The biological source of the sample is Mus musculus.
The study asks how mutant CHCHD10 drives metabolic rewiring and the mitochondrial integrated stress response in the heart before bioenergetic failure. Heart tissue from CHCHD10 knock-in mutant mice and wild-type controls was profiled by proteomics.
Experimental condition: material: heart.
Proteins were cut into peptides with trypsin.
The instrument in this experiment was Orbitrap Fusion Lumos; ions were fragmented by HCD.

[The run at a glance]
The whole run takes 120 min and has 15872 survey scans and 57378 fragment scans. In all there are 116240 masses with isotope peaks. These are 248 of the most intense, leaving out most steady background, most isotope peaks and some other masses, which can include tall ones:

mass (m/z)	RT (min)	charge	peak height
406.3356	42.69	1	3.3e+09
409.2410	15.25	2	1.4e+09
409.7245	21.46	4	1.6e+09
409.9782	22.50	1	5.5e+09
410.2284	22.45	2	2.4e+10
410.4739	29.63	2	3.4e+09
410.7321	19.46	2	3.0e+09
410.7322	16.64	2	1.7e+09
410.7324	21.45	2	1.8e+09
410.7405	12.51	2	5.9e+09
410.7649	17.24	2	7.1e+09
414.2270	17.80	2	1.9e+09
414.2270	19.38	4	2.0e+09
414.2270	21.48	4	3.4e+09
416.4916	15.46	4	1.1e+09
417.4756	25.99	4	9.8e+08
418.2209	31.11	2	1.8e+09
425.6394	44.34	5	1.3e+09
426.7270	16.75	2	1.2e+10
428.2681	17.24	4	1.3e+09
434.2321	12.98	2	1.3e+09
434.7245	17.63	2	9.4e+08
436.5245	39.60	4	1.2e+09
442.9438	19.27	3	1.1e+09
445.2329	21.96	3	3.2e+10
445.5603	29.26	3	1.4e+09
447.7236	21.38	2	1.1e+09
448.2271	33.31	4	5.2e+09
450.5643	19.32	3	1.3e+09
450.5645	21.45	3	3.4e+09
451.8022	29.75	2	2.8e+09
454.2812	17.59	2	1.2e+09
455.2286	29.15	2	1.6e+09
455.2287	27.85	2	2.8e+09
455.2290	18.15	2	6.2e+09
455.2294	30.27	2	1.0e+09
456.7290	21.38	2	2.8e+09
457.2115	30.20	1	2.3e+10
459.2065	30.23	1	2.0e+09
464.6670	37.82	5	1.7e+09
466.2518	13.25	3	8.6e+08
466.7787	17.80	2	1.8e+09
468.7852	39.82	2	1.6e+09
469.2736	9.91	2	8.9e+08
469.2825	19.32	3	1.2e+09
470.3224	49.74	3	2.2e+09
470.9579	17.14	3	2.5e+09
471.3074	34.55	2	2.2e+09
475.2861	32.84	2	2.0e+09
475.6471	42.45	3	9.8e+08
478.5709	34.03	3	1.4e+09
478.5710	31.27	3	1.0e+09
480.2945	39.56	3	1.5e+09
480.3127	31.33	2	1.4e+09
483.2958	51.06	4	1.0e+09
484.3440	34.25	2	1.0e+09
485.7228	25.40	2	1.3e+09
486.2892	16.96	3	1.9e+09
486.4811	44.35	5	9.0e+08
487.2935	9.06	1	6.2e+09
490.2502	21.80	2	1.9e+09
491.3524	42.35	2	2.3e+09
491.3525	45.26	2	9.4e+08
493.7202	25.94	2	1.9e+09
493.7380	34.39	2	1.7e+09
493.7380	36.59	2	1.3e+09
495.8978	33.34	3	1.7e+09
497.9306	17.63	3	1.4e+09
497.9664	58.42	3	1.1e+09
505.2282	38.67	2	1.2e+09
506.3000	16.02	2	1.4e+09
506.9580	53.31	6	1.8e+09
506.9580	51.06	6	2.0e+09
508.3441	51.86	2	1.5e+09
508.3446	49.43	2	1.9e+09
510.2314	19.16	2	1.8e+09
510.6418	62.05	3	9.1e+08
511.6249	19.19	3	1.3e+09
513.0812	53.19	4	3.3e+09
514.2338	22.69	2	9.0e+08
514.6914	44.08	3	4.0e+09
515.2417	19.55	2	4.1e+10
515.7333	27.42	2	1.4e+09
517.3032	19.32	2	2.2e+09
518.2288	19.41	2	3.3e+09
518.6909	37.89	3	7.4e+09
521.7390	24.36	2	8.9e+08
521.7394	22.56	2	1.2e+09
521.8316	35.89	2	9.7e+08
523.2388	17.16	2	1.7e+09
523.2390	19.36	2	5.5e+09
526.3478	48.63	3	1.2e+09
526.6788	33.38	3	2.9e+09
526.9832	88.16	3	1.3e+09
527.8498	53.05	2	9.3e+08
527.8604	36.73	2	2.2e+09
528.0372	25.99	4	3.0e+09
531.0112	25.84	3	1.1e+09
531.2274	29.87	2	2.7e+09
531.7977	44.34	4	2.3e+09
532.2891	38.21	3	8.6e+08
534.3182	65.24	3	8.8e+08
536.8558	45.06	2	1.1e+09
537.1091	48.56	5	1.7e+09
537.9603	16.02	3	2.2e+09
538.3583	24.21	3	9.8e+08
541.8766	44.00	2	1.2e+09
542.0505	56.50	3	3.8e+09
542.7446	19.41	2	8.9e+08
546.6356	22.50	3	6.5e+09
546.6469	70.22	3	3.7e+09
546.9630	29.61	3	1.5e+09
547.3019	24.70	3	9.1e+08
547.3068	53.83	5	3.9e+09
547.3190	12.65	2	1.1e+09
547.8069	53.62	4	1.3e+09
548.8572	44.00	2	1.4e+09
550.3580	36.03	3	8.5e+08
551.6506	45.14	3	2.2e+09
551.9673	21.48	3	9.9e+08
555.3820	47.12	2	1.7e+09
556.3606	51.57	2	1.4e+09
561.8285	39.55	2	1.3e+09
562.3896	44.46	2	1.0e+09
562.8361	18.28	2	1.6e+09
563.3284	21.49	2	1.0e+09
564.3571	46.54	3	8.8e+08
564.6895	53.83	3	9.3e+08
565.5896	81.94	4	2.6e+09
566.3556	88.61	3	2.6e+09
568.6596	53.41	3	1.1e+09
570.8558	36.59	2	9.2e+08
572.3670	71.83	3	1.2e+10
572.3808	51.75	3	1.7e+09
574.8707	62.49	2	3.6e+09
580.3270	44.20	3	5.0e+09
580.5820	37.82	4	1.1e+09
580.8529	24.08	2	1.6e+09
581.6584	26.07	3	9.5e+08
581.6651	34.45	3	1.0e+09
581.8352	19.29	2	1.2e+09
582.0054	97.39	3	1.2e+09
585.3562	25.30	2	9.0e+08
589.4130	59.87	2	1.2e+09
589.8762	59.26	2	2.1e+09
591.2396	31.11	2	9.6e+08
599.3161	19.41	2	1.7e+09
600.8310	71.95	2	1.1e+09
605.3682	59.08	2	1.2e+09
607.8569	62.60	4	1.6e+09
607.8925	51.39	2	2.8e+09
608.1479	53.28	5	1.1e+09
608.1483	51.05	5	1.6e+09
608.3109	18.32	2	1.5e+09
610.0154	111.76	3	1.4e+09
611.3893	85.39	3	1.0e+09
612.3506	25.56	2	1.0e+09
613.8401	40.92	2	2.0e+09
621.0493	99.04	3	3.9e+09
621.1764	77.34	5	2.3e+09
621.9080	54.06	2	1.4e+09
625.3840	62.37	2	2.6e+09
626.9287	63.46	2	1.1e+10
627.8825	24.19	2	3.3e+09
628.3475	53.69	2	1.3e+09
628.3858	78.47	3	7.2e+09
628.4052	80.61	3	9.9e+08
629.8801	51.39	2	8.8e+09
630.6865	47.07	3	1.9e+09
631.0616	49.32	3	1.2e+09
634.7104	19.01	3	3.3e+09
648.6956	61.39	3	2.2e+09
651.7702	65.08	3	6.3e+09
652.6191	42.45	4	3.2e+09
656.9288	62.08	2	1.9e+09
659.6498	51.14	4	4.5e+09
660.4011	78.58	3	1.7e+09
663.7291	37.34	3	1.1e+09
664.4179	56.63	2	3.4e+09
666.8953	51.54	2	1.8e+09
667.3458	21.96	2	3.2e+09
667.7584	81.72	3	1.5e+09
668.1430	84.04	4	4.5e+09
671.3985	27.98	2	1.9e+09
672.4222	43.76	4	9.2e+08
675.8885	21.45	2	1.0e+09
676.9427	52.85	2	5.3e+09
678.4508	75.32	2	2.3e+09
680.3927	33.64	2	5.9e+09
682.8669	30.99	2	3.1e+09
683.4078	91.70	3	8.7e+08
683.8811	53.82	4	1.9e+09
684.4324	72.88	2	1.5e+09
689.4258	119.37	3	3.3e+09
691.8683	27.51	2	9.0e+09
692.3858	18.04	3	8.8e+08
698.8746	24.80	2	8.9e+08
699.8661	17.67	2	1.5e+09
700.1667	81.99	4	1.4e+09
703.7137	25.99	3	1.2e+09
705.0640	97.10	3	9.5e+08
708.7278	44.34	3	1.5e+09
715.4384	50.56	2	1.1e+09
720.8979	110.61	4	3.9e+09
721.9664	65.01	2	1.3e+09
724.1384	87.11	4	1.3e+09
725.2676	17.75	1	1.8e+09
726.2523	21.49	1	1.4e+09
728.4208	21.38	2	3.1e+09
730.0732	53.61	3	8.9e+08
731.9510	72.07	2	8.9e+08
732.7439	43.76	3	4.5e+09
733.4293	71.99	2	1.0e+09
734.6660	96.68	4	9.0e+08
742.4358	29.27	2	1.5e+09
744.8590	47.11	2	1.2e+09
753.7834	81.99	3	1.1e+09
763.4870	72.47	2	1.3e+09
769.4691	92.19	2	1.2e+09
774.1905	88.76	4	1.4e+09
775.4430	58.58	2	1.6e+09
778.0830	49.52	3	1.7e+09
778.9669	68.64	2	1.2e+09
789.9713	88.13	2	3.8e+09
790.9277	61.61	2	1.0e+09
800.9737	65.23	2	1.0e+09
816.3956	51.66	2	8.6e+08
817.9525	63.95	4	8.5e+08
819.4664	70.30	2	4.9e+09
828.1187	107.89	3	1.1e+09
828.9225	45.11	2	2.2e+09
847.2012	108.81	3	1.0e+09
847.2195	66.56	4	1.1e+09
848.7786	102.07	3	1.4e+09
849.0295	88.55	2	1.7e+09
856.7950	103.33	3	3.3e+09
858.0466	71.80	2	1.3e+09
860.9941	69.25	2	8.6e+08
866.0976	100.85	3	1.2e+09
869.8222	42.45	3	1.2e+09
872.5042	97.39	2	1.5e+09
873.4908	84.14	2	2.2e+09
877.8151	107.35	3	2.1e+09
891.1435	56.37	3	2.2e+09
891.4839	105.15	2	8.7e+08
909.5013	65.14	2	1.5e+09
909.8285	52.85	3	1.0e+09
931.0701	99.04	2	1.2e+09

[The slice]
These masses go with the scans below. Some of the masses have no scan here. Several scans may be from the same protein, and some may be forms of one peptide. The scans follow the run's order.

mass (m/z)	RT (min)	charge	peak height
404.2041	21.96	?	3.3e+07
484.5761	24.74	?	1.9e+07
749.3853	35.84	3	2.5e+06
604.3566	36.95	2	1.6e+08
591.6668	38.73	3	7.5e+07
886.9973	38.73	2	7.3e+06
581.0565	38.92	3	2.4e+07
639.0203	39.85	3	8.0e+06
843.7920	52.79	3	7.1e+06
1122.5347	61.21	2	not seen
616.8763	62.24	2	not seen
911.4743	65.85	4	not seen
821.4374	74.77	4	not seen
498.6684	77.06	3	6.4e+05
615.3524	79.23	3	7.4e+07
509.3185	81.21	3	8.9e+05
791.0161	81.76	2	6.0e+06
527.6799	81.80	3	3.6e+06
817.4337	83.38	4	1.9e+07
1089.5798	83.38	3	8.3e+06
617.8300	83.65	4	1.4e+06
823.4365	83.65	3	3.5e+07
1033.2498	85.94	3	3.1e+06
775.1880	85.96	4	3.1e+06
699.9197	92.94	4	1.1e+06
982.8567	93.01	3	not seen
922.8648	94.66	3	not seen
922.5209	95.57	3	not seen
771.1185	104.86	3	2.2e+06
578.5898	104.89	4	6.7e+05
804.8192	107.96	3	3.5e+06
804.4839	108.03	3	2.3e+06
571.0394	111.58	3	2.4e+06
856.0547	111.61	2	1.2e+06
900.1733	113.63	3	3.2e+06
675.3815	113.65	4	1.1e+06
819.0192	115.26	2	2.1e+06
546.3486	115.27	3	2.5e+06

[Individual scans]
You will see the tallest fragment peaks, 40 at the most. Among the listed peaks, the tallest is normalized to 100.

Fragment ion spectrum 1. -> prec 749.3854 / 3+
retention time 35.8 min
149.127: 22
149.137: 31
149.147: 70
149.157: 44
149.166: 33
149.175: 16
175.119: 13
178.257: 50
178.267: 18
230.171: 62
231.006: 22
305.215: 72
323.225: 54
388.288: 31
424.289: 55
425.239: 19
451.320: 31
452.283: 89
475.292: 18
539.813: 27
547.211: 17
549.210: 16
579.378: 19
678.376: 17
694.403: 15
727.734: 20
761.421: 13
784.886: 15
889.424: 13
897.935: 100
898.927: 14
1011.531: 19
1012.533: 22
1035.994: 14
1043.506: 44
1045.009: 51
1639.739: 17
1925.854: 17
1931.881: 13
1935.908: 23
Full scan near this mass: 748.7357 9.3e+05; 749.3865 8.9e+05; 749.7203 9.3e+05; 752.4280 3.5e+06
Fragment ions:
ion	m/z
y1	451.320
y2	579.378
y3	694.403
y5++	475.292
y6++	539.813
y10++	784.886
y12++	897.935
b1	452.283
b3	678.376
a1	424.289
whole tag	305.215
Call: (+304.21)-FPESC(+57.02)QDEVRDQK(+304.21), probability 0.99
From: Clustered mitochondria protein homolog (Cluh, Q5SW19)

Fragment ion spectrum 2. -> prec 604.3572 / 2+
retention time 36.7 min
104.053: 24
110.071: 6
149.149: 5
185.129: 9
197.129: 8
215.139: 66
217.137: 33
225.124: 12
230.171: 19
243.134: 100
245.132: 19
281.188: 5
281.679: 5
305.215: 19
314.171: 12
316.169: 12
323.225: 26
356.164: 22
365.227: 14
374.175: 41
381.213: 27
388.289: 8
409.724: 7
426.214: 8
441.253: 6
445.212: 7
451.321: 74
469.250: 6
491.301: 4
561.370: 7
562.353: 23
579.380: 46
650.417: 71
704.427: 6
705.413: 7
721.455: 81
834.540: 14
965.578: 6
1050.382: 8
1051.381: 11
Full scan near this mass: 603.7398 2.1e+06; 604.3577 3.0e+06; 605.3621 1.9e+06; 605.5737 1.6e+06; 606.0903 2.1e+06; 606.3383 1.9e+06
Fragment ions:
ion	m/z
y1	451.321
y2	579.380
y3	650.417
y4	721.455
y5	834.540
y6	965.578
b2	243.134
b3	374.175
y2-H2O	561.370
y2-NH3	562.353
y4-NH3	704.427
b2-H2O	225.124
b3-H2O	356.164
b4-H2O	469.250
a2	215.139
int IA	185.129
int IM-CO	217.137
int IM	245.132
int MIA	316.169
imm(M)	104.053
whole tag	305.215
Call: EIMIAAQK(+304.21), probability 0.99
From: Cytochrome c oxidase subunit 5B, mitochondrial (Cox5b, P19536)

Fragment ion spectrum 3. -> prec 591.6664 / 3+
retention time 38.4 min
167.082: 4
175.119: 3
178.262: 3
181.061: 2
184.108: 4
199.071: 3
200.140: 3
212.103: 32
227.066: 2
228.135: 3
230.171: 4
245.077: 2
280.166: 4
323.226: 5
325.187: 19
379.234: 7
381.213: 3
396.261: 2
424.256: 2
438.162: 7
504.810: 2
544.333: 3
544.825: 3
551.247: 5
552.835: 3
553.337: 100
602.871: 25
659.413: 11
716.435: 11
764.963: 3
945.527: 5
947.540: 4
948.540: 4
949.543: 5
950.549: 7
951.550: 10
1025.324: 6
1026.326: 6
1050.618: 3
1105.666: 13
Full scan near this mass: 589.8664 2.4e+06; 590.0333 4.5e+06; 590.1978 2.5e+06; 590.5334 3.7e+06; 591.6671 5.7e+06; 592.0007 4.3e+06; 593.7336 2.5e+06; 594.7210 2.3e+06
Fragment ions:
ion	m/z
y1	175.119
y6++	504.810
y7	1105.666
y7++	553.337
y8++	602.871
y9++	659.413
y10++	716.435
y11++	764.963
b2	245.077
y7-H2O++	544.333
y7-NH3++	544.825
b2-H2O	227.066
b4-H2O	438.162
b5-H2O	551.247
int PN-CO	184.108
int NL-CO	200.140
int PN	212.103
int NL	228.135
int PNL	325.187
int PNLV	424.256
Call: EDPNLVPSISNK(+304.21)R, probability 0.99
From: Cytochrome c oxidase subunit 5B, mitochondrial (Cox5b, P19536)

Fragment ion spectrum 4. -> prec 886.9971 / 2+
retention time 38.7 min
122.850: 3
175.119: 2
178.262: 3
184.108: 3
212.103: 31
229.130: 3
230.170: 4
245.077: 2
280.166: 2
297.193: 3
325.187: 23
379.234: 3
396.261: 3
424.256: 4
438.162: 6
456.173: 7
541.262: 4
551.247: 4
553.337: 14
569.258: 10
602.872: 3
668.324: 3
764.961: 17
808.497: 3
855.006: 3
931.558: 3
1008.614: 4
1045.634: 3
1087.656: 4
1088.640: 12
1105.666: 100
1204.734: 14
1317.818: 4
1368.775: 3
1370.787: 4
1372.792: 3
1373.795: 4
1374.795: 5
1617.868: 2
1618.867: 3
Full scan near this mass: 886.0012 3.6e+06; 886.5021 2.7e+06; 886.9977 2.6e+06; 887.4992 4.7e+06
Same neutral mass as scan 3, at another charge and at about the same time. Shared peaks include that scan's b2, y1, y7, y7++, y8++ and y11++.
Fragment ions:
ion	m/z
y1	175.119
y4	808.497
y6	1008.614
y7	1105.666
y7++	553.337
y8	1204.734
y8++	602.872
y9	1317.818
y11++	764.961
b2	245.077
b4	456.173
b5	569.258
b6	668.324
y7-H2O	1087.656
y7-NH3	1088.640
b4-H2O	438.162
b5-H2O	551.247
a5	541.262
int PN-CO	184.108
int PN	212.103
int PNL	325.187
int PNLV	424.256
int PSISNK(+304.21)	931.558
Call: EDPNLVPSISNK(+304.21)R, probability 0.99
From: Cytochrome c oxidase subunit 5B, mitochondrial (Cox5b, P19536)

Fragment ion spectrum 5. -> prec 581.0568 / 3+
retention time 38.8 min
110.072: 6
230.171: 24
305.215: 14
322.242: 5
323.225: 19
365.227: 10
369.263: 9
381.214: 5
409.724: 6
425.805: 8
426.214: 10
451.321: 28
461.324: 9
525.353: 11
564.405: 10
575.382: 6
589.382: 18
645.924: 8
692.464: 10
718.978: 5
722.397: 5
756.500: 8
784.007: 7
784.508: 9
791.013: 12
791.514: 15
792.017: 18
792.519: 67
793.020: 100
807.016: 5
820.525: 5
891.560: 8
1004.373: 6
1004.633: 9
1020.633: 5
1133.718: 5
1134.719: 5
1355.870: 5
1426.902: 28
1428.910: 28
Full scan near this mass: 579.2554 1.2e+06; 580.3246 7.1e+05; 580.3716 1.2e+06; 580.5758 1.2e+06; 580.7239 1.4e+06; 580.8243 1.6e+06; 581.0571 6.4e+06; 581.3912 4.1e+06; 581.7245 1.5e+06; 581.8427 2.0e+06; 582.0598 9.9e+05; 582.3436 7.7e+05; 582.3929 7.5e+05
Fragment ions:
ion	m/z
y1	451.321
y2	564.405
y3	692.464
y4	820.525
y5	891.560
b1++	369.263
b2++	425.805
b3++	461.324
b4++	525.353
b5++	589.382
b6++	645.924
precursor-NH3+++	575.382
whole tag	305.215
Call: (+304.21)-K(+304.21)LAQQIK(+304.21), probability 0.99
From: Bifunctional methylenetetrahydrofolate dehydrogenase/cyclohydrolase, mitochondrial (Mthfd2, P18155)

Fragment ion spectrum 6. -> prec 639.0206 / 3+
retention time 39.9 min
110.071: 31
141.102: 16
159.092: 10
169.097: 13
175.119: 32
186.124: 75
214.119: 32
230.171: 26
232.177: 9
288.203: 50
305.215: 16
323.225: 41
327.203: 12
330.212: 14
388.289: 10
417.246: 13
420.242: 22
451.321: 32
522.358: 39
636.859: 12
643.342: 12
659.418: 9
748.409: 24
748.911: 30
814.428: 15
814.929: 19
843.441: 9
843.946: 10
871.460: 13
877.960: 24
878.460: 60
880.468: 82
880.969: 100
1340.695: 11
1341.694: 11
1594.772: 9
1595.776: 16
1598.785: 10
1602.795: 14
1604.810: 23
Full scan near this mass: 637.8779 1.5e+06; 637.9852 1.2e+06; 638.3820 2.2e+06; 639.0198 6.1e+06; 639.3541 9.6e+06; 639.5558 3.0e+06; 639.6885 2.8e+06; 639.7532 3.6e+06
Fragment ions:
ion	m/z
y1	175.119
y2	288.203
y3	417.246
y5	643.342
y10++	748.409
b1	420.242
b6++	636.859
b9++	814.428
whole tag	305.215
y10++ isotope	748.911
b9++ isotope	814.929
Call: (+304.21)-DGFEK(+304.21)SPEELR, probability 0.99
From: Thiosulfate sulfurtransferase (Tst, P52196)

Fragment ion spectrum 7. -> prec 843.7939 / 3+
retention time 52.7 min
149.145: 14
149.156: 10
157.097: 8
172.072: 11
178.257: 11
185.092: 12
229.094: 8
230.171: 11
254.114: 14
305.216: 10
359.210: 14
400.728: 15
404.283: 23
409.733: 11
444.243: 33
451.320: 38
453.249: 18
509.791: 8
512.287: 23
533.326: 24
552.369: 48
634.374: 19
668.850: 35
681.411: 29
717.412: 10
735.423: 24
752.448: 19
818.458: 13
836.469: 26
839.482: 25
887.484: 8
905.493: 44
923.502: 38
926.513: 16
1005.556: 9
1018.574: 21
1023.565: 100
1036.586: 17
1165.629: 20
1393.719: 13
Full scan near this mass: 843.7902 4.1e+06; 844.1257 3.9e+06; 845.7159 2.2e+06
Fragment ions:
ion	m/z
y1	451.320
y2	552.369
y3	681.411
y4	752.448
y5	839.482
y6	926.513
y7	1023.565
y7++	512.287
b1	404.283
b2	533.326
b3	634.374
b4	735.423
b5	836.469
b6	923.502
b7	1036.586
b8	1165.629
b11	1393.719
y7-H2O	1005.556
b4-H2O	717.412
b5-H2O	818.458
b6-H2O	905.493
b7-H2O	1018.574
int PS-CO	157.097
int NG	172.072
int PS	185.092
int NGG	229.094
whole tag	305.216
Call: (+304.21)-VETTTSLENGGLPSSAETK(+304.21), probability 0.99
From: Clustered mitochondria protein homolog (Cluh, Q5SW19)

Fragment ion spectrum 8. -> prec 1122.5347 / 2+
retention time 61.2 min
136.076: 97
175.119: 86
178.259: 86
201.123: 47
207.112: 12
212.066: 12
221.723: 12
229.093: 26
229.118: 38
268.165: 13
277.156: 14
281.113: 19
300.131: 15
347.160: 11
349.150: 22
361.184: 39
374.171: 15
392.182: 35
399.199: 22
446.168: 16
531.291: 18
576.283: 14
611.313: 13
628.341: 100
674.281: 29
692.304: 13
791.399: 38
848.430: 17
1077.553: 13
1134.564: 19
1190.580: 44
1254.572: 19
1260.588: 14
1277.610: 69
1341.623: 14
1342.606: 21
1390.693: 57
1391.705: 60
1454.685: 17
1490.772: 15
Fragment ions: no ion series assigned
Call: not identified

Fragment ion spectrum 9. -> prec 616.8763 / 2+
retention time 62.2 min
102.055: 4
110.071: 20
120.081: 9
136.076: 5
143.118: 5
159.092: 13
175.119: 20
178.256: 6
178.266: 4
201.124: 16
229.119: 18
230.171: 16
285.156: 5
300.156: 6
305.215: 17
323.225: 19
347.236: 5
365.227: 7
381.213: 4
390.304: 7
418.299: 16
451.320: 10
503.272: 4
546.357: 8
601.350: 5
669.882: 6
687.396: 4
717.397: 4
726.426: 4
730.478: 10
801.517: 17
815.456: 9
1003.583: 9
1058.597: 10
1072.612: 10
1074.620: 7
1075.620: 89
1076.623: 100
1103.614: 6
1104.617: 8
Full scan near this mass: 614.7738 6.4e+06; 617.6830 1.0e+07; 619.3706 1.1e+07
Fragment ions:
ion	m/z
y1	175.119
y4	503.272
y6	687.396
y7	815.456
b1	418.299
b2	546.357
b4	730.478
b5	801.517
a1	390.304
imm(W)	159.092
whole tag	305.215
Call: (+304.21)-IQAIAWAR, probability 0.99
From: CTP synthase 1 (Ctps1, P70698)

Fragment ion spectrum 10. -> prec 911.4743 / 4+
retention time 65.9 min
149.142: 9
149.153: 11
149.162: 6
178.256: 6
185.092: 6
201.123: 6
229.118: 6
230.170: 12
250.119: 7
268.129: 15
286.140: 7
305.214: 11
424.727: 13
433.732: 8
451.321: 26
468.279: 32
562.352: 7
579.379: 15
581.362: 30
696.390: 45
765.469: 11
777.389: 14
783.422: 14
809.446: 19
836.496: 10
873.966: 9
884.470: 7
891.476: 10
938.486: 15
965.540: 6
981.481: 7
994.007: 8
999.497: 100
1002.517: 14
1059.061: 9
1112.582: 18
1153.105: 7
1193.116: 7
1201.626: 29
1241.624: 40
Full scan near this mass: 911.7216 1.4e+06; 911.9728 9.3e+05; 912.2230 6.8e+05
Fragment ions:
ion	m/z
y1	451.321
y2	579.379
y4	836.496
y5	965.540
y10++	809.446
y11++	873.966
y12++	938.486
y13++	1002.517
y14++	1059.061
y16++	1153.105
y17++	1201.626
b1	468.279
b2	581.362
b3	696.390
b4	783.422
b5	884.470
b6	999.497
b7	1112.582
b8	1241.624
y2-NH3	562.352
y13-NH3++	994.007
y17-NH3++	1193.116
b6-H2O	981.481
int PS	185.092
int ID-CO	201.123
int ID	229.118
int PST-H2O	268.129
int PST	286.140
whole tag	305.214
Call: (+304.21)-YIDSTDLEPSTLQEEPVRYHEAWQK(+304.21), probability 0.99
From: CTP synthase 1 (Ctps1, P70698)

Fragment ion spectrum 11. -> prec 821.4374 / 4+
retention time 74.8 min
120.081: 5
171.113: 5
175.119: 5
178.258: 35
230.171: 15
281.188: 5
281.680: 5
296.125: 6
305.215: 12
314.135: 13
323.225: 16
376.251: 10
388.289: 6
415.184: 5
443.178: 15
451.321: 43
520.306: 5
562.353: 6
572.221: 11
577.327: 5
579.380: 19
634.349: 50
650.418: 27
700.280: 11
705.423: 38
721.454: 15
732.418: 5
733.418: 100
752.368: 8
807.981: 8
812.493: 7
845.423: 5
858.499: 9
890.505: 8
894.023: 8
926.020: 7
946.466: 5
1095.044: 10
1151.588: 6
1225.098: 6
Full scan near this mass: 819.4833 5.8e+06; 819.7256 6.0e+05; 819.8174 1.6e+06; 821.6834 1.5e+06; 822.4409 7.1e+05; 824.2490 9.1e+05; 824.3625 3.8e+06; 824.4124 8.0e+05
Compared with scan 2, this peptide measures about 2075.02 Da heavier. Recurring here: scan 2's y1, y2, y3 and y4.
Fragment ions:
ion	m/z
y1	451.321
y2	579.380
y3	650.418
y4	721.454
y13++	890.505
y14++	926.020
b1	376.251
b3	520.306
b4	577.327
b5	634.349
b6	733.418
b19++	1095.044
b20++	1151.588
b21++	1225.098
y2-NH3	562.353
y2-NH3++	281.680
y13-CH4SO++	858.499
y14-CH4SO++	894.023
a6	705.423
int GL	171.113
int PTD-H2O	296.125
int PTD	314.135
int PTDE	443.178
int PTDEE	572.221
int PTDEEQ	700.280
whole tag	305.215
Call: (+304.21)-ASGGGVPTDEEQATGLEREIM(+15.99)IAAQK(+304.21), probability 0.99
From: Cytochrome c oxidase subunit 5B, mitochondrial (Cox5b, P19536)

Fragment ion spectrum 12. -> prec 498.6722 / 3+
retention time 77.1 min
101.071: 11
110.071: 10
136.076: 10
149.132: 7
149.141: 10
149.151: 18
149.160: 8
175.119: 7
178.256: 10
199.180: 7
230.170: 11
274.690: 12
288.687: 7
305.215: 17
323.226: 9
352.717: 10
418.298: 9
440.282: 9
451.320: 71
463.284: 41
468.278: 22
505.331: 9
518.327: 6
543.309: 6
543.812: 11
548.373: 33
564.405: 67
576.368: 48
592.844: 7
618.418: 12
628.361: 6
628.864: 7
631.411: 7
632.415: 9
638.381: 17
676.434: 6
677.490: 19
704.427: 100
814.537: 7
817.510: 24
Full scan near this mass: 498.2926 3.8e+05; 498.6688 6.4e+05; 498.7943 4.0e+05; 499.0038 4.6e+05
Fragment ions:
ion	m/z
y1	451.320
y2	564.405
y3	677.490
b2	463.284
b3	576.368
b4	704.427
b5	817.510
a3	548.373
a4	676.434
imm(Q)	101.071
whole tag	305.215
Call: (+304.21)-TGIQILLK(+304.21), probability 0.90
From: Clustered mitochondria protein homolog (Cluh, Q5SW19)

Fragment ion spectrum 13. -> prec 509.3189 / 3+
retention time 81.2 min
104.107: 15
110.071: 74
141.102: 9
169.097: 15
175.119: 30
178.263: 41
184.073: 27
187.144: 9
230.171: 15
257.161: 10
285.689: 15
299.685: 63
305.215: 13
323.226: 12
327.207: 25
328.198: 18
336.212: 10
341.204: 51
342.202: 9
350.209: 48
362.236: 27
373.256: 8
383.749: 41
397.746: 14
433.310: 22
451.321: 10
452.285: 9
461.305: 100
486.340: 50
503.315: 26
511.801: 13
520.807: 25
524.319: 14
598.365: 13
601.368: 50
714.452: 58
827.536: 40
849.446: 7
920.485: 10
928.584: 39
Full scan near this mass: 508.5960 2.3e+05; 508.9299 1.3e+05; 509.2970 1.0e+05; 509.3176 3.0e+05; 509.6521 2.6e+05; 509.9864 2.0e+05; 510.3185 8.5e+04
Fragment ions:
ion	m/z
y1	175.119
y3	373.256
y4	486.340
y5	601.368
y6	714.452
y7	827.536
y8	928.584
b1	362.236
b2	461.305
b3	598.365
b3++	299.685
b4++	350.209
b7++	520.807
y2-NH3	257.161
y9-H2O++	524.319
b4-H2O++	341.204
b5-H2O++	397.746
b7-H2O++	511.801
a2	433.310
precursor-H2O+++	503.315
int LLD	342.202
imm(H)	110.071
whole tag	305.215
Call: (+304.21)-GVHTLLDLVVR, probability 0.99
From: Exosome complex component RRP41 (Exosc4, Q921I9)

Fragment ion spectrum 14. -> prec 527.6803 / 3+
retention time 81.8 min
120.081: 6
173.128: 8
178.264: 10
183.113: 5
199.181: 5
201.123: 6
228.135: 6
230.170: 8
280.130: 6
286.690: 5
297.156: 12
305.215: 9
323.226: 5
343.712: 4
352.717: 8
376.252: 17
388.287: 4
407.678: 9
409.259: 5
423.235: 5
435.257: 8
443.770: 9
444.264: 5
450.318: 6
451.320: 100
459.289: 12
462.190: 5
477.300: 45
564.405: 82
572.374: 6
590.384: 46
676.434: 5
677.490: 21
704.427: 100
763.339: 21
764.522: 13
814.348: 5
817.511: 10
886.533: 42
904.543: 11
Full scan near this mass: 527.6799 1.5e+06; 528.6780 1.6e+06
Fragment ions:
ion	m/z
y1	451.320
y2	564.405
y3	677.490
y4	764.522
b1	376.252
b2	477.300
b3	590.384
b4	704.427
b5	817.511
b6	904.543
b2-H2O	459.289
b3-H2O	572.374
b6-H2O	886.533
a4	676.434
int LS-CO	173.128
int LS-H2O	183.113
int LS	201.123
int LN	228.135
whole tag	305.215
Call: (+304.21)-ATLNLSLLK(+304.21), probability 0.99
From: Thiosulfate sulfurtransferase (Tst, P52196)

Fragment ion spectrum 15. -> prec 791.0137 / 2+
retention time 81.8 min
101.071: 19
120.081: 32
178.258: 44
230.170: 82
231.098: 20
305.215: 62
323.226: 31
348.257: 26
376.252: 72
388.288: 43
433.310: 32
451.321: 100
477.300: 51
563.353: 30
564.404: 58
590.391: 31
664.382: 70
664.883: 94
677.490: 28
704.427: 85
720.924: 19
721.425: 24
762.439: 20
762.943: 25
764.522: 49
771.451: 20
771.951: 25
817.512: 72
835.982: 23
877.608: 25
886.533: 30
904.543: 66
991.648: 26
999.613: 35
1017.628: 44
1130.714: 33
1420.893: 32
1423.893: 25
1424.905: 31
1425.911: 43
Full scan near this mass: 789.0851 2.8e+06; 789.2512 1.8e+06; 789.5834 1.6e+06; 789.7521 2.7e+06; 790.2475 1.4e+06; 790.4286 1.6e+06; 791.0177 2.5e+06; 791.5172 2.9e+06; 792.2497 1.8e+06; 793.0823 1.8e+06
The same neutral mass as scan 14, at another charge and at about the same time. Recurring here: scan 14's b2, b4, b5, b6, y1, y2, y3 and y4.
Fragment ions:
ion	m/z
y1	451.321
y2	564.404
y3	677.490
y4	764.522
y5	877.608
y6	991.648
b1	376.252
b2	477.300
b4	704.427
b5	817.512
b6	904.543
b7	1017.628
b8	1130.714
y1-H2O	433.310
b6-H2O	886.533
b7-H2O	999.613
a1	348.257
whole tag	305.215
Call: (+304.21)-ATLNLSLLK(+304.21), probability 0.99
From: Thiosulfate sulfurtransferase (Tst, P52196)

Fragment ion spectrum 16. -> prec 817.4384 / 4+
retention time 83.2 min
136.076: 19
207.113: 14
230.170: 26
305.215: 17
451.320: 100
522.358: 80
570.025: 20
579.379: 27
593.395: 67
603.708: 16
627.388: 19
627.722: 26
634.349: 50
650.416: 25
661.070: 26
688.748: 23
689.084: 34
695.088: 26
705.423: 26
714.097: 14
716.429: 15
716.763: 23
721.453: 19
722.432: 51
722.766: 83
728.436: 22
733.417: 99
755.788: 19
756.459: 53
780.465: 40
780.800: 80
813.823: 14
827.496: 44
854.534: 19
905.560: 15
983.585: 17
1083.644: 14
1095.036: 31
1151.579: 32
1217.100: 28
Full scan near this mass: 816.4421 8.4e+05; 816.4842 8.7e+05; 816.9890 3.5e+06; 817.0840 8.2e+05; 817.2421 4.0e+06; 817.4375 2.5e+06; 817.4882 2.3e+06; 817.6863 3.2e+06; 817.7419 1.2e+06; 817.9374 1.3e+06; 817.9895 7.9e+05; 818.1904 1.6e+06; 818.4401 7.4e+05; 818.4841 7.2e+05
Against scan 11, this peptide measures about 16.00 Da lighter. Recurring here: that scan's b5, b6, b19++, b20++, y1, y2, y3 and y4. Moved by the same mass, divided by the ion's charge: scan 11's b21++ to 1217.100.
Fragment ions:
ion	m/z
y1	451.320
y2	579.379
y3	650.416
y4	721.453
b5	634.349
b6	733.417
b19++	1095.036
b20++	1151.579
b21++	1217.100
a6	705.423
whole tag	305.215
Call: (+304.21)-ASGGGVPTDEEQATGLEREIMIAAQK(+304.21), probability 0.90
From: Cytochrome c oxidase subunit 5B, mitochondrial (Cox5b, P19536)

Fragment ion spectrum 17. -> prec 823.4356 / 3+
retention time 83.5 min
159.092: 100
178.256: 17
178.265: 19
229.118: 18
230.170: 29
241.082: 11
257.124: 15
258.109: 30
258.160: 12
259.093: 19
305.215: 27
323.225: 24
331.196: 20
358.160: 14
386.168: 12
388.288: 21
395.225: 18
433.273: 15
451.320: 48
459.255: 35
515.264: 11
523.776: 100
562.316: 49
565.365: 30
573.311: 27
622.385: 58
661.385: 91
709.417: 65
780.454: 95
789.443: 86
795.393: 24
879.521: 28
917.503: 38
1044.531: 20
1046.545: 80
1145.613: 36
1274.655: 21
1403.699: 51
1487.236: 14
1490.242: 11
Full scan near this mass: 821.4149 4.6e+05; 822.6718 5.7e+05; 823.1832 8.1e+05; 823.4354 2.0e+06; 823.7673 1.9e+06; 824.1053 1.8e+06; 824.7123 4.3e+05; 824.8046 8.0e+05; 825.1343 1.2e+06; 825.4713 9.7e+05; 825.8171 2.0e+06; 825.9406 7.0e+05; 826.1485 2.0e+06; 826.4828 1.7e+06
Fragment ions:
ion	m/z
y1	451.320
y2	565.365
y3	622.385
y4	709.417
y5	780.454
y6	879.521
b1	433.273
b2	562.316
b3	661.385
b4	789.443
b5	917.503
b6	1046.545
b7	1145.613
b8	1274.655
b9	1403.699
int EV	229.118
int EE-H2O	241.082
int QQ	257.124
int QE	258.109
int EE	259.093
int EVE	358.160
int QQE	386.168
imm(W)	159.092
whole tag	305.215
Call: (+304.21)-QEVQQEVEEWVASGNK(+304.21), probability 0.99
From: Bifunctional methylenetetrahydrofolate dehydrogenase/cyclohydrolase, mitochondrial (Mthfd2, P18155)

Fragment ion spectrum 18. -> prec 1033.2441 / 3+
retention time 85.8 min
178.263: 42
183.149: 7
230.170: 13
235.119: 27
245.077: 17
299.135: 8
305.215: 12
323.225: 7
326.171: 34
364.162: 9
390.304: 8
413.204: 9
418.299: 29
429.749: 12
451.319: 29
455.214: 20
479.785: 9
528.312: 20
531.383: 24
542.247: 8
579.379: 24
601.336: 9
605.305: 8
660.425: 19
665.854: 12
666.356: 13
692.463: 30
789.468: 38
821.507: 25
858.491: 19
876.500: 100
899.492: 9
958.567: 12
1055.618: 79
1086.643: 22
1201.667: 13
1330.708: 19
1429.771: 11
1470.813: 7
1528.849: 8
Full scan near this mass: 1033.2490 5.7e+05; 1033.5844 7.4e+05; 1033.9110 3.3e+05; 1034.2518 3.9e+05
Fragment ions:
ion	m/z
y1	451.319
y2	579.379
y3	692.463
y4	821.507
y5	958.567
y5++	479.785
y6	1055.618
y6++	528.312
y10	1470.813
b1	418.299
b2	531.383
b3	660.425
b4	789.468
b5	876.500
b7	1086.643
b8	1201.667
b9	1330.708
b10	1429.771
b11	1528.849
b5-H2O	858.491
a1	390.304
int PH	235.119
int DE	245.077
int PID	326.171
int PHE	364.162
int SPID	413.204
int PIDE	455.214
int PHELQ	605.305
whole tag	305.215
Call: (+304.21)-LIEESPIDEVVVTNTVPHELQK(+304.21), probability 0.90
From: Phosphoribosyl pyrophosphate synthase-associated protein 1 (Prpsap1, Q9D0M1)

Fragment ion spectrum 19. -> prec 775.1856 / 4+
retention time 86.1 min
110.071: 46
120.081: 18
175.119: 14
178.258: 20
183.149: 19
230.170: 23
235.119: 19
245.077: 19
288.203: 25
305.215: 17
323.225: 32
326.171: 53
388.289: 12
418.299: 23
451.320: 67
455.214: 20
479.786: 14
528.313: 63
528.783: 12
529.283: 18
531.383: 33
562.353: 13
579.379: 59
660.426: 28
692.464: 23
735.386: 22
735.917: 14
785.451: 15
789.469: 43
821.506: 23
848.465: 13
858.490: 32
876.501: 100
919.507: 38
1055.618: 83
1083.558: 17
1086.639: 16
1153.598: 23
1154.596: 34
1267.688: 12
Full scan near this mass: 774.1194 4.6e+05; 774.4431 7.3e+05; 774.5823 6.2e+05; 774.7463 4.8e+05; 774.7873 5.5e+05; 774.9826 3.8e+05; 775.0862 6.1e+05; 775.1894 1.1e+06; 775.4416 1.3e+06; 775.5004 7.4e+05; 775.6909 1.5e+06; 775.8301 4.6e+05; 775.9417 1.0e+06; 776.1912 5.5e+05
Same neutral mass as scan 18, in a different charge state and at about the same time. Recurring here: that scan's b7, y1, y2, y3, y4, y5++, y6 and y6++.
Fragment ions:
ion	m/z
y1	451.320
y2	579.379
y3	692.464
y4	821.506
y5++	479.786
y6	1055.618
y6++	528.313
y10++	735.917
y11++	785.451
b1	418.299
b2	531.383
b3	660.426
b4	789.469
b5	876.501
b7	1086.639
y2-NH3	562.353
b5-H2O	858.490
int PH	235.119
int DE	245.077
int PID	326.171
int PIDE	455.214
imm(H)	110.071
whole tag	305.215
Call: (+304.21)-LIEESPIDEVVVTNTVPHELQK(+304.21), probability 0.99
From: Phosphoribosyl pyrophosphate synthase-associated protein 1 (Prpsap1, Q9D0M1)
Another precursor seems to contribute: (+304.21)-TEAEIAHIALETLEGHQR/3 at m/z 774.75, with y1 175.119, b4 735.386, b5 848.465, b6 919.507, y10 1153.598

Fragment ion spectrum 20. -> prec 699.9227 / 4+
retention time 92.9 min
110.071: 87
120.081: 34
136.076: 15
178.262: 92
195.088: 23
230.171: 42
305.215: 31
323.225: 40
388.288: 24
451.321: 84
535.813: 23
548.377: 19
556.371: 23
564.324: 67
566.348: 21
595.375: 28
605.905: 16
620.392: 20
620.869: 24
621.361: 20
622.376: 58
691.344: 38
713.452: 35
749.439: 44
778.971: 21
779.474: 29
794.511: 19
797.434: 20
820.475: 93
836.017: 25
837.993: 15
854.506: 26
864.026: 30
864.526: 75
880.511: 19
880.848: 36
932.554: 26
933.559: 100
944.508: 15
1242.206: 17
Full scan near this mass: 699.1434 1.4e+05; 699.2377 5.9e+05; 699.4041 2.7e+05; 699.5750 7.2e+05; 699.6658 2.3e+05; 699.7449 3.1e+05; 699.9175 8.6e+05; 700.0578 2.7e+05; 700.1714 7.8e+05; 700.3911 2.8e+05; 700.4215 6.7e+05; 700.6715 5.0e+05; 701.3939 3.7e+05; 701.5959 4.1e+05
Fragment ions:
ion	m/z
y1	451.321
y2	566.348
y4++	556.371
y5++	605.905
y7++	713.452
y8++	778.971
y10++	864.026
y11++	932.554
b3	620.392
b4	749.439
b5	820.475
b6	933.559
b7++	535.813
b8++	564.324
b9++	620.869
int HG	195.088
imm(H)	110.071
whole tag	305.215
y8++ isotope	779.474
Call: (+304.21)-TTIEAIHGLMSQVIK(+304.21)DK(+304.21), probability 0.90
From: COP9 signalosome complex subunit 5 (Cops5, O35864)

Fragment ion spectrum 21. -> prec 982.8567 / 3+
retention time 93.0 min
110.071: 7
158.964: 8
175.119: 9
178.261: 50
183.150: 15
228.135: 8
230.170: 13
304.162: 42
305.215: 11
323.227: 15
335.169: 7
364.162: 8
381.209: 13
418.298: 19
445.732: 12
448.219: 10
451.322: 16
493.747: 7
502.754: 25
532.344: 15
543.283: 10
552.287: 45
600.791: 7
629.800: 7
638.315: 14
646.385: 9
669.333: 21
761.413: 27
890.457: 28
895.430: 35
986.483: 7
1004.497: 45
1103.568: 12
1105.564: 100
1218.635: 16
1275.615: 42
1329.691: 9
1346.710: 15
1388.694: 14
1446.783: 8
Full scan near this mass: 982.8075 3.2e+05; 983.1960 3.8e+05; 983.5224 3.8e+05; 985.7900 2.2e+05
Fragment ions:
ion	m/z
y1	175.119
y2	304.162
y5	669.333
y5++	335.169
y7	895.430
y7++	448.219
y9	1105.564
y11	1346.710
b1	418.298
b2	532.344
b3	646.385
b4	761.413
b5	890.457
b6	1004.497
b7	1103.568
b9	1275.615
b10	1388.694
y11-NH3	1329.691
b6-H2O	986.483
int VQ	228.135
int PEH	364.162
imm(H)	110.071
whole tag	305.215
Call: (+304.21)-LNNDENVDGLLVQLPLPEHIDER, probability 0.99
From: Bifunctional methylenetetrahydrofolate dehydrogenase/cyclohydrolase, mitochondrial (Mthfd2, P18155)

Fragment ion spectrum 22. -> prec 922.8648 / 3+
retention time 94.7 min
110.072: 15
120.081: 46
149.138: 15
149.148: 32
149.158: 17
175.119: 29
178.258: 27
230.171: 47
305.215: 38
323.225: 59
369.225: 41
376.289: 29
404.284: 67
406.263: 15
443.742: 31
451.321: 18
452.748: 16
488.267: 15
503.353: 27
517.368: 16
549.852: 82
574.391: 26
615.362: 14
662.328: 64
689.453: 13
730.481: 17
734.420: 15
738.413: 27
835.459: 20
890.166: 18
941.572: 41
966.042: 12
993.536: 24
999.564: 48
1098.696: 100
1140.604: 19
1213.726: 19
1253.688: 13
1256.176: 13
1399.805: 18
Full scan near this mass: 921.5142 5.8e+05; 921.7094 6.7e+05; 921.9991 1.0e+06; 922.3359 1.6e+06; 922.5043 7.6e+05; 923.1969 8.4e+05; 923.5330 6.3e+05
Fragment ions:
ion	m/z
y1	175.119
y3	369.225
y7	1098.696
y7++	549.852
y8	1213.726
y9	1399.805
b1	404.284
b2	503.353
b3	574.391
b4	734.420
b7	993.536
b8	1140.604
b9	1253.688
a1	376.289
int PTK(+304.21)V	730.481
imm(F)	120.081
whole tag	305.215
Call: (+304.21)-VVAC(+57.02)TSAFLLWDPTK(+304.21)VPPR selected as M+1, probability 0.99
From: Flavin reductase (NADPH) (Blvrb, Q923D2)

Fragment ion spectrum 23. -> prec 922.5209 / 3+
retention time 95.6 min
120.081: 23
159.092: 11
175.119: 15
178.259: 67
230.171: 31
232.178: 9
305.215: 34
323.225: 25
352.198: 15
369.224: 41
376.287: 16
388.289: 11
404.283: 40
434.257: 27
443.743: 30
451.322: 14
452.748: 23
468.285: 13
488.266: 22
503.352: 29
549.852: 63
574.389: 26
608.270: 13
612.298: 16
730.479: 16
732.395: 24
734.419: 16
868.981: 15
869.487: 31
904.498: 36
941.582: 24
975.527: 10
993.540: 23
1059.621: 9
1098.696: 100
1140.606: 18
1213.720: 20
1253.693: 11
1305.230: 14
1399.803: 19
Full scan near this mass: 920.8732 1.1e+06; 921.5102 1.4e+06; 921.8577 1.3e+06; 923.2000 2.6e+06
Fragment ions:
ion	m/z
y1	175.119
y3	369.224
y7	1098.696
y7++	549.852
y8	1213.720
y9	1399.803
b1	404.283
b2	503.352
b3	574.389
b4	734.419
b7	993.540
b8	1140.606
b9	1253.693
y3-NH3	352.198
b7-H2O	975.527
a1	376.287
int PTK(+304.21)V	730.479
imm(F)	120.081
imm(W)	159.092
whole tag	305.215
Call: (+304.21)-VVAC(+57.02)TSAFLLWDPTK(+304.21)VPPR, probability 0.90
From: Flavin reductase (NADPH) (Blvrb, Q923D2)

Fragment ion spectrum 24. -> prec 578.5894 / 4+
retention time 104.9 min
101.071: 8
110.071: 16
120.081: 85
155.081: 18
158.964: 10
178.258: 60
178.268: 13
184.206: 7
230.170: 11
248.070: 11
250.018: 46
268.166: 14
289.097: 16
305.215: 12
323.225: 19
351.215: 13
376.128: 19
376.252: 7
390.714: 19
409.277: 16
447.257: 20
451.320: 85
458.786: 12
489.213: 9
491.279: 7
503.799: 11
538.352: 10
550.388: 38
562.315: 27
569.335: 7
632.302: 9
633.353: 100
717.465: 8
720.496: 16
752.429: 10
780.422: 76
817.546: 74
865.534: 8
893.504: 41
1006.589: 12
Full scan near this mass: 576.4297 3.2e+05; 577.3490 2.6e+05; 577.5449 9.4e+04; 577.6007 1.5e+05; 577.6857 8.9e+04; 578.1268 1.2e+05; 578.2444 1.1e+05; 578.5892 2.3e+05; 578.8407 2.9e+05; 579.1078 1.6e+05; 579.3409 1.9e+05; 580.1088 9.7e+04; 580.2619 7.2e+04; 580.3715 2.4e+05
Fragment ions:
ion	m/z
y1	451.320
y2	550.388
y4	720.496
y5	817.546
y5++	409.277
b2	491.279
b3	562.315
b4	633.353
b5	780.422
b6	893.504
b7	1006.589
a5	752.429
int PG	155.081
int SC(+57.02)	248.070
int IPG	268.166
int C(+57.02)Q	289.097
int SC(+57.02)Q	376.128
int LSC(+57.02)Q	489.213
imm(Q)	101.071
imm(F)	120.081
whole tag	305.215
Call: (+304.21)-DAAAFLLSC(+57.02)QIPGLVK(+304.21), probability 0.99
From: Clustered mitochondria protein homolog (Cluh, Q5SW19)

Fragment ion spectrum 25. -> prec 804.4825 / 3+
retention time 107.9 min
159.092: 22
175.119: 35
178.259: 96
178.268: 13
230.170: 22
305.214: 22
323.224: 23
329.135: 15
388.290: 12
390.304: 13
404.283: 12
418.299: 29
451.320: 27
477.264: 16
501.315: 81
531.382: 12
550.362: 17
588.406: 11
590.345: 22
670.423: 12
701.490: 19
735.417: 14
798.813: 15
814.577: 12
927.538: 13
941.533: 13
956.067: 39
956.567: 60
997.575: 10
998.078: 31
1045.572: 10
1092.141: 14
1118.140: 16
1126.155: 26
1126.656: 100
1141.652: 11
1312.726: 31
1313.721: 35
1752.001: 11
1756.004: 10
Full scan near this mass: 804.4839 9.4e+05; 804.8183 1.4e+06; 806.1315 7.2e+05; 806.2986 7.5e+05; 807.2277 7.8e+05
Fragment ions:
ion	m/z
y1	175.119
y4	501.315
y9	1045.572
y12	1312.726
y18++	997.575
b1	418.299
b2	531.382
b3	588.406
b4	701.490
b5	814.577
b7++	550.362
b15++	956.067
a1	390.304
precursor-NH3+++	798.813
whole tag	305.214
b15++ isotope	956.567
y12 isotope	1313.721
Call: (+304.21)-LLGLLERPGLSLTQDVLNR, probability 0.99
From: Nondiscriminating glutamyl-tRNA synthetase EARS2, mitochondrial (Ears2, Q9CXJ1)

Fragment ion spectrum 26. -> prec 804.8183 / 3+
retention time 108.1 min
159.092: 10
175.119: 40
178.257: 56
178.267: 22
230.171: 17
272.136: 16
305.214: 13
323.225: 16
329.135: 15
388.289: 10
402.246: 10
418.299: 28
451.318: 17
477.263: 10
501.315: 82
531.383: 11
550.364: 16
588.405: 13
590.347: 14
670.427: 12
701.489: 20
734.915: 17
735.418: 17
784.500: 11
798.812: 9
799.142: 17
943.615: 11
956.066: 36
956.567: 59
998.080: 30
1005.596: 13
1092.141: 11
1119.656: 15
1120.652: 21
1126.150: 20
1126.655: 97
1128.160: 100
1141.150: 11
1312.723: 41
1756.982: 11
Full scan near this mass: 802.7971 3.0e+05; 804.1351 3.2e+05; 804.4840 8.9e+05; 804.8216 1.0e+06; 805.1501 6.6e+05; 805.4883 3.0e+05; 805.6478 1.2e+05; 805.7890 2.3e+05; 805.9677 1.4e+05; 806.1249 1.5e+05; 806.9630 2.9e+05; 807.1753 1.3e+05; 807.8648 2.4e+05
Fragment ions:
ion	m/z
y1	175.119
y3	402.246
y4	501.315
y12	1312.723
y13++	734.915
b1	418.299
b2	531.383
b3	588.405
b4	701.489
b6	943.615
b7++	550.364
b15++	956.066
b16++	1005.596
y2-NH3	272.136
precursor-NH3+++	798.812
whole tag	305.214
y13++ isotope	735.418
precursor-NH3+++ isotope	799.142
b15++ isotope	956.567
Call: (+304.21)-LLGLLERPGLSLTQDVLNR selected as M+1, probability 0.99
From: Nondiscriminating glutamyl-tRNA synthetase EARS2, mitochondrial (Ears2, Q9CXJ1)

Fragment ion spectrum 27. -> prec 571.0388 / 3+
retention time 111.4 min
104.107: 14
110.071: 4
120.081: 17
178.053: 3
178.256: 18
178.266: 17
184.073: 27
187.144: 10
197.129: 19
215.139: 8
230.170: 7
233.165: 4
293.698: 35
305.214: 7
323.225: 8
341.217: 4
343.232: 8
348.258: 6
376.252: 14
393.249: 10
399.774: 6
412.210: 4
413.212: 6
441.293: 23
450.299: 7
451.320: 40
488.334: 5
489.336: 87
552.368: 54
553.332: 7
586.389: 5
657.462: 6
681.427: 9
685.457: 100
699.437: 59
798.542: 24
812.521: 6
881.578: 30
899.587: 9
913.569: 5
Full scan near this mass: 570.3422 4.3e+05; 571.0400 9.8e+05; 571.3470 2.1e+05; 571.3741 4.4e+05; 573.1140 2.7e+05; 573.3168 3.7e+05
Fragment ions:
ion	m/z
y1	451.320
y2	552.368
y3	699.437
y4	812.521
y5	913.569
b1	376.252
b2	489.336
b3	586.389
b4	685.457
b5	798.542
b6	899.587
y3-H2O	681.427
y3-H2O++	341.217
b6-H2O	881.578
a1	348.258
a4	657.462
int LT-CO	187.144
int PV	197.129
int LT	215.139
imm(F)	120.081
whole tag	305.214
Call: (+304.21)-ALPVLTLFTK(+304.21), probability 0.99
From: Glutaredoxin-like protein C5orf63 homolog (Q9CWB7)

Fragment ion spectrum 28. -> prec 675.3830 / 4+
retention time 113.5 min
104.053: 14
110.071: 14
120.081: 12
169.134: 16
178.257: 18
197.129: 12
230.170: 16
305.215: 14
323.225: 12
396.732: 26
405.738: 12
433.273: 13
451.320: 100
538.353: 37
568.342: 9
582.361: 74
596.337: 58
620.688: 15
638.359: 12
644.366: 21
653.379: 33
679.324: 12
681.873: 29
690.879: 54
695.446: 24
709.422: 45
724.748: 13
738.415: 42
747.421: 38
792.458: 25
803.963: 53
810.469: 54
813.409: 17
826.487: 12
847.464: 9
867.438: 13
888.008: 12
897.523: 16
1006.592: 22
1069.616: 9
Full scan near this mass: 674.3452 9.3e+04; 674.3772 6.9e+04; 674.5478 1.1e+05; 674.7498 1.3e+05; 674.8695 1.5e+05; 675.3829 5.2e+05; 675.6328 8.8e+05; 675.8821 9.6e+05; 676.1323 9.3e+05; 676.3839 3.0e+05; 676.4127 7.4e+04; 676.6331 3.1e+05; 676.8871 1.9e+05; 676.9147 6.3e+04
Fragment ions:
ion	m/z
y1	451.320
y2	582.361
y3	695.446
y4	826.487
y5	897.523
b2	433.273
b3	596.337
b4	709.422
b5	810.469
b7	1006.592
b5-H2O	792.458
a3	568.342
int PV-CO	169.134
int PV	197.129
imm(M)	104.053
whole tag	305.215
Call: (+304.21)-AGYITPVPGGVGPMTVAMLMK(+304.21), probability 0.99
From: Bifunctional methylenetetrahydrofolate dehydrogenase/cyclohydrolase, mitochondrial (Mthfd2, P18155)

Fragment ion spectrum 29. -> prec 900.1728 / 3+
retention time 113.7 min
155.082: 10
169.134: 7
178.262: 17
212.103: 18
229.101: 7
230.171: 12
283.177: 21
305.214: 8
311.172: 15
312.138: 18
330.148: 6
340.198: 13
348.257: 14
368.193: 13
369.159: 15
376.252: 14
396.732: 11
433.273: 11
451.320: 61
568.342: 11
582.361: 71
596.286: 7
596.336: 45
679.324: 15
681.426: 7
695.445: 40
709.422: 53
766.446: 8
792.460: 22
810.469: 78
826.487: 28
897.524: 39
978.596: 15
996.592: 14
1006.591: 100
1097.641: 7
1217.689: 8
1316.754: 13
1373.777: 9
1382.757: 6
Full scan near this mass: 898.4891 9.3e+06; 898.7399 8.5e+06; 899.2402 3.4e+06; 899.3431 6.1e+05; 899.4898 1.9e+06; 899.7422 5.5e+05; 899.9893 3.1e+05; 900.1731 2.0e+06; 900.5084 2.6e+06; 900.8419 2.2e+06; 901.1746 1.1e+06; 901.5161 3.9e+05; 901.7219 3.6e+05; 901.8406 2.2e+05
The same neutral mass as scan 28, in a different charge state and at about the same time. The peaks in common include scan 28's b4, b5, b7, y1, y2, y3, y4 and y5.
Fragment ions:
ion	m/z
y1	451.320
y2	582.361
y3	695.445
y4	826.487
y5	897.524
y6	996.592
y7	1097.641
y10	1382.757
b1	376.252
b2	433.273
b3	596.336
b4	709.422
b5	810.469
b7	1006.591
b10	1217.689
b11	1316.754
b12	1373.777
b5-H2O	792.460
a1	348.257
a3	568.342
a4	681.426
a7	978.596
int PG	155.082
int PGG	212.103
int PM	229.101
int VPGG	311.172
int PMT-H2O	312.138
int PMT	330.148
int PGGVG	368.193
whole tag	305.214
Call: (+304.21)-AGYITPVPGGVGPMTVAMLMK(+304.21), probability 0.99
From: Bifunctional methylenetetrahydrofolate dehydrogenase/cyclohydrolase, mitochondrial (Mthfd2, P18155)

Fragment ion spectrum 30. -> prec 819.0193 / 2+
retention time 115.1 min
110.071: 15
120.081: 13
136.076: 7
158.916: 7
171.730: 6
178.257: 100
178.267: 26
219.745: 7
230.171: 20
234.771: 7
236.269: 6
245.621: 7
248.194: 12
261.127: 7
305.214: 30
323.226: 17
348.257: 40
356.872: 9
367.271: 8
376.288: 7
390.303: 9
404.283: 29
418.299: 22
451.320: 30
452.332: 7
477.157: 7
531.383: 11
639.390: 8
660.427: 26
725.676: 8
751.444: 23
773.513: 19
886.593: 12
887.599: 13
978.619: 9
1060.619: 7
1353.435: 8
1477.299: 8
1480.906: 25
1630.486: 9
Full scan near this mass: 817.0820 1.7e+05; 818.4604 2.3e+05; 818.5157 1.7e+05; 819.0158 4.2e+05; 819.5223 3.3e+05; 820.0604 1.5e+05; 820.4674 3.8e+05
Fragment ions:
ion	m/z
y1	451.320
y3	751.444
b1	418.299
b2	531.383
b3	660.427
b4	773.513
b5	886.593
a1	390.303
whole tag	305.214
b5 isotope	887.599
Call: (+304.21)-LLELLWNK(+304.21), probability 0.98
From: COP9 signalosome complex subunit 5 (Cops5, O35864)

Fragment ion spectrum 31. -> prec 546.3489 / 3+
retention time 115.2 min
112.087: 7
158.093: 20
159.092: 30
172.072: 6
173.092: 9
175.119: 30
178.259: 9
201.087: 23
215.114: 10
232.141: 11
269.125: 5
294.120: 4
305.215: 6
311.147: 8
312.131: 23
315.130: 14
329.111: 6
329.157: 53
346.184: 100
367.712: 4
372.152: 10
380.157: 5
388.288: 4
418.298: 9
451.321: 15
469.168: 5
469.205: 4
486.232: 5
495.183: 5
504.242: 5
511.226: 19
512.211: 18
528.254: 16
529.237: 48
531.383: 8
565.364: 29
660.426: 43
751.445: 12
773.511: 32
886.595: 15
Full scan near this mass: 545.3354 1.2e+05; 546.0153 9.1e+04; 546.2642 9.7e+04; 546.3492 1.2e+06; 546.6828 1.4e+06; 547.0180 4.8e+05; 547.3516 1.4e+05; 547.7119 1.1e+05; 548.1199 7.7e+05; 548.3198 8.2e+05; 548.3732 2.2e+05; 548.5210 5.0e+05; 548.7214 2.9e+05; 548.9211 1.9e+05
Same neutral mass as scan 30, in a different charge state and at about the same time. The peaks in common include scan 30's b1, b2, b3, b4, b5, y1 and y3.
Fragment ions:
ion	m/z
y1	451.321
y2	565.364
y3	751.445
b1	418.298
b2	531.383
b3	660.426
b4	773.511
b5	886.595
y3-NH3++	367.712
imm(W)	159.092
whole tag	305.215
Call: (+304.21)-LLELLWNK(+304.21), probability 0.99
From: COP9 signalosome complex subunit 5 (Cops5, O35864)

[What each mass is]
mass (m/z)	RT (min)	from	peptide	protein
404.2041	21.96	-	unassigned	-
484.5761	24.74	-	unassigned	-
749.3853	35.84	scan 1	(+304.21)-FPESC(+57.02)QDEVRDQK(+304.21)	Cluh
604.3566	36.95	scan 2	EIMIAAQK(+304.21)	Cox5b
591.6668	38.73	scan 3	EDPNLVPSISNK(+304.21)R	Cox5b
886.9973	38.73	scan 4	EDPNLVPSISNK(+304.21)R	Cox5b
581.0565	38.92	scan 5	(+304.21)-K(+304.21)LAQQIK(+304.21)	Mthfd2
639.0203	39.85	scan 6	(+304.21)-DGFEK(+304.21)SPEELR	Tst
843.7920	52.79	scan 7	(+304.21)-VETTTSLENGGLPSSAETK(+304.21)	Cluh
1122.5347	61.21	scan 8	unassigned	-
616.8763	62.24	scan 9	(+304.21)-IQAIAWAR	Ctps1
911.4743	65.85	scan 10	(+304.21)-YIDSTDLEPSTLQEEPVRYHEAWQK(+304.21)	Ctps1
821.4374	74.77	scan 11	(+304.21)-ASGGGVPTDEEQATGLEREIM(+15.99)IAAQK(+304.21)	Cox5b
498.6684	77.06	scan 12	(+304.21)-TGIQILLK(+304.21)	Cluh
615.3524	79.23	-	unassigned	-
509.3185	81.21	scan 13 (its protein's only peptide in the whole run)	(+304.21)-GVHTLLDLVVR	Exosc4 (rests on one peptide)
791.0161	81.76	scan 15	(+304.21)-ATLNLSLLK(+304.21)	Tst
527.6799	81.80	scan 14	(+304.21)-ATLNLSLLK(+304.21)	Tst
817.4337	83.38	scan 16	(+304.21)-ASGGGVPTDEEQATGLEREIMIAAQK(+304.21)	Cox5b
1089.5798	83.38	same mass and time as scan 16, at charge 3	(+304.21)-ASGGGVPTDEEQATGLEREIMIAAQK(+304.21)	Cox5b
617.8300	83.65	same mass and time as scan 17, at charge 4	(+304.21)-QEVQQEVEEWVASGNK(+304.21)	Mthfd2
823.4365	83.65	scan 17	(+304.21)-QEVQQEVEEWVASGNK(+304.21)	Mthfd2
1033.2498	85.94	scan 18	(+304.21)-LIEESPIDEVVVTNTVPHELQK(+304.21)	Prpsap1
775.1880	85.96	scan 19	(+304.21)-LIEESPIDEVVVTNTVPHELQK(+304.21)	Prpsap1
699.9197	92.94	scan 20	(+304.21)-TTIEAIHGLMSQVIK(+304.21)DK(+304.21)	Cops5
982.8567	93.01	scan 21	(+304.21)-LNNDENVDGLLVQLPLPEHIDER	Mthfd2
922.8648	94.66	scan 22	(+304.21)-VVAC(+57.02)TSAFLLWDPTK(+304.21)VPPR selected as M+1	Blvrb
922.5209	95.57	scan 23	(+304.21)-VVAC(+57.02)TSAFLLWDPTK(+304.21)VPPR	Blvrb
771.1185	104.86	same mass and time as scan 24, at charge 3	(+304.21)-DAAAFLLSC(+57.02)QIPGLVK(+304.21)	Cluh
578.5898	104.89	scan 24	(+304.21)-DAAAFLLSC(+57.02)QIPGLVK(+304.21)	Cluh
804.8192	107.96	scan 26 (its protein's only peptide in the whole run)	(+304.21)-LLGLLERPGLSLTQDVLNR selected as M+1	Ears2 (rests on one peptide)
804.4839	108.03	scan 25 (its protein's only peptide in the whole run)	(+304.21)-LLGLLERPGLSLTQDVLNR	Ears2 (rests on one peptide)
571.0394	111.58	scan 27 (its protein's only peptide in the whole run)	(+304.21)-ALPVLTLFTK(+304.21)	Glutaredoxin-like protein C5orf63 homolog (Q9CWB7) (rests on one peptide)
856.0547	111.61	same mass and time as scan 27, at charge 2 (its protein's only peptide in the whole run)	(+304.21)-ALPVLTLFTK(+304.21)	Glutaredoxin-like protein C5orf63 homolog (Q9CWB7) (rests on one peptide)
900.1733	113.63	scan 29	(+304.21)-AGYITPVPGGVGPMTVAMLMK(+304.21)	Mthfd2
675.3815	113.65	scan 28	(+304.21)-AGYITPVPGGVGPMTVAMLMK(+304.21)	Mthfd2
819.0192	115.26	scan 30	(+304.21)-LLELLWNK(+304.21)	Cops5
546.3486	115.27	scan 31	(+304.21)-LLELLWNK(+304.21)	Cops5

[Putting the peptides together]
- Scans 1, 7, 12 and 24: 4 peptides of Clustered mitochondria protein homolog (Cluh, Q5SW19). These scans cover residues 636-654, 730-742, 747-762 and 939-946 of its 1315 residues.
- Scans 2, 3, 4, 11 and 16: 3 peptides of Cytochrome c oxidase subunit 5B, mitochondrial (Cox5b, P19536). These scans cover residues 31-56 and 74-86 of its 128 residues.
- Scans 5, 17, 21, 28 and 29: 4 peptides of Bifunctional methylenetetrahydrofolate dehydrogenase/cyclohydrolase, mitochondrial (Mthfd2, P18155). These scans cover residues 44-66, 120-142 and 302-322 of its 350 residues.
- Scans 6, 14 and 15: 2 peptides of Thiosulfate sulfurtransferase (Tst, P52196). These scans cover residues 155-163 and 220-230 of its 297 residues.
- Scans 9 and 10: 2 peptides of CTP synthase 1 (Ctps1, P70698). These scans cover residues 336-360 and 382-389 of its 591 residues.
- Scans 20, 30 and 31: 2 peptides of COP9 signalosome complex subunit 5 (Cops5, O35864). These scans cover residues 237-244 and 310-326 of its 334 residues.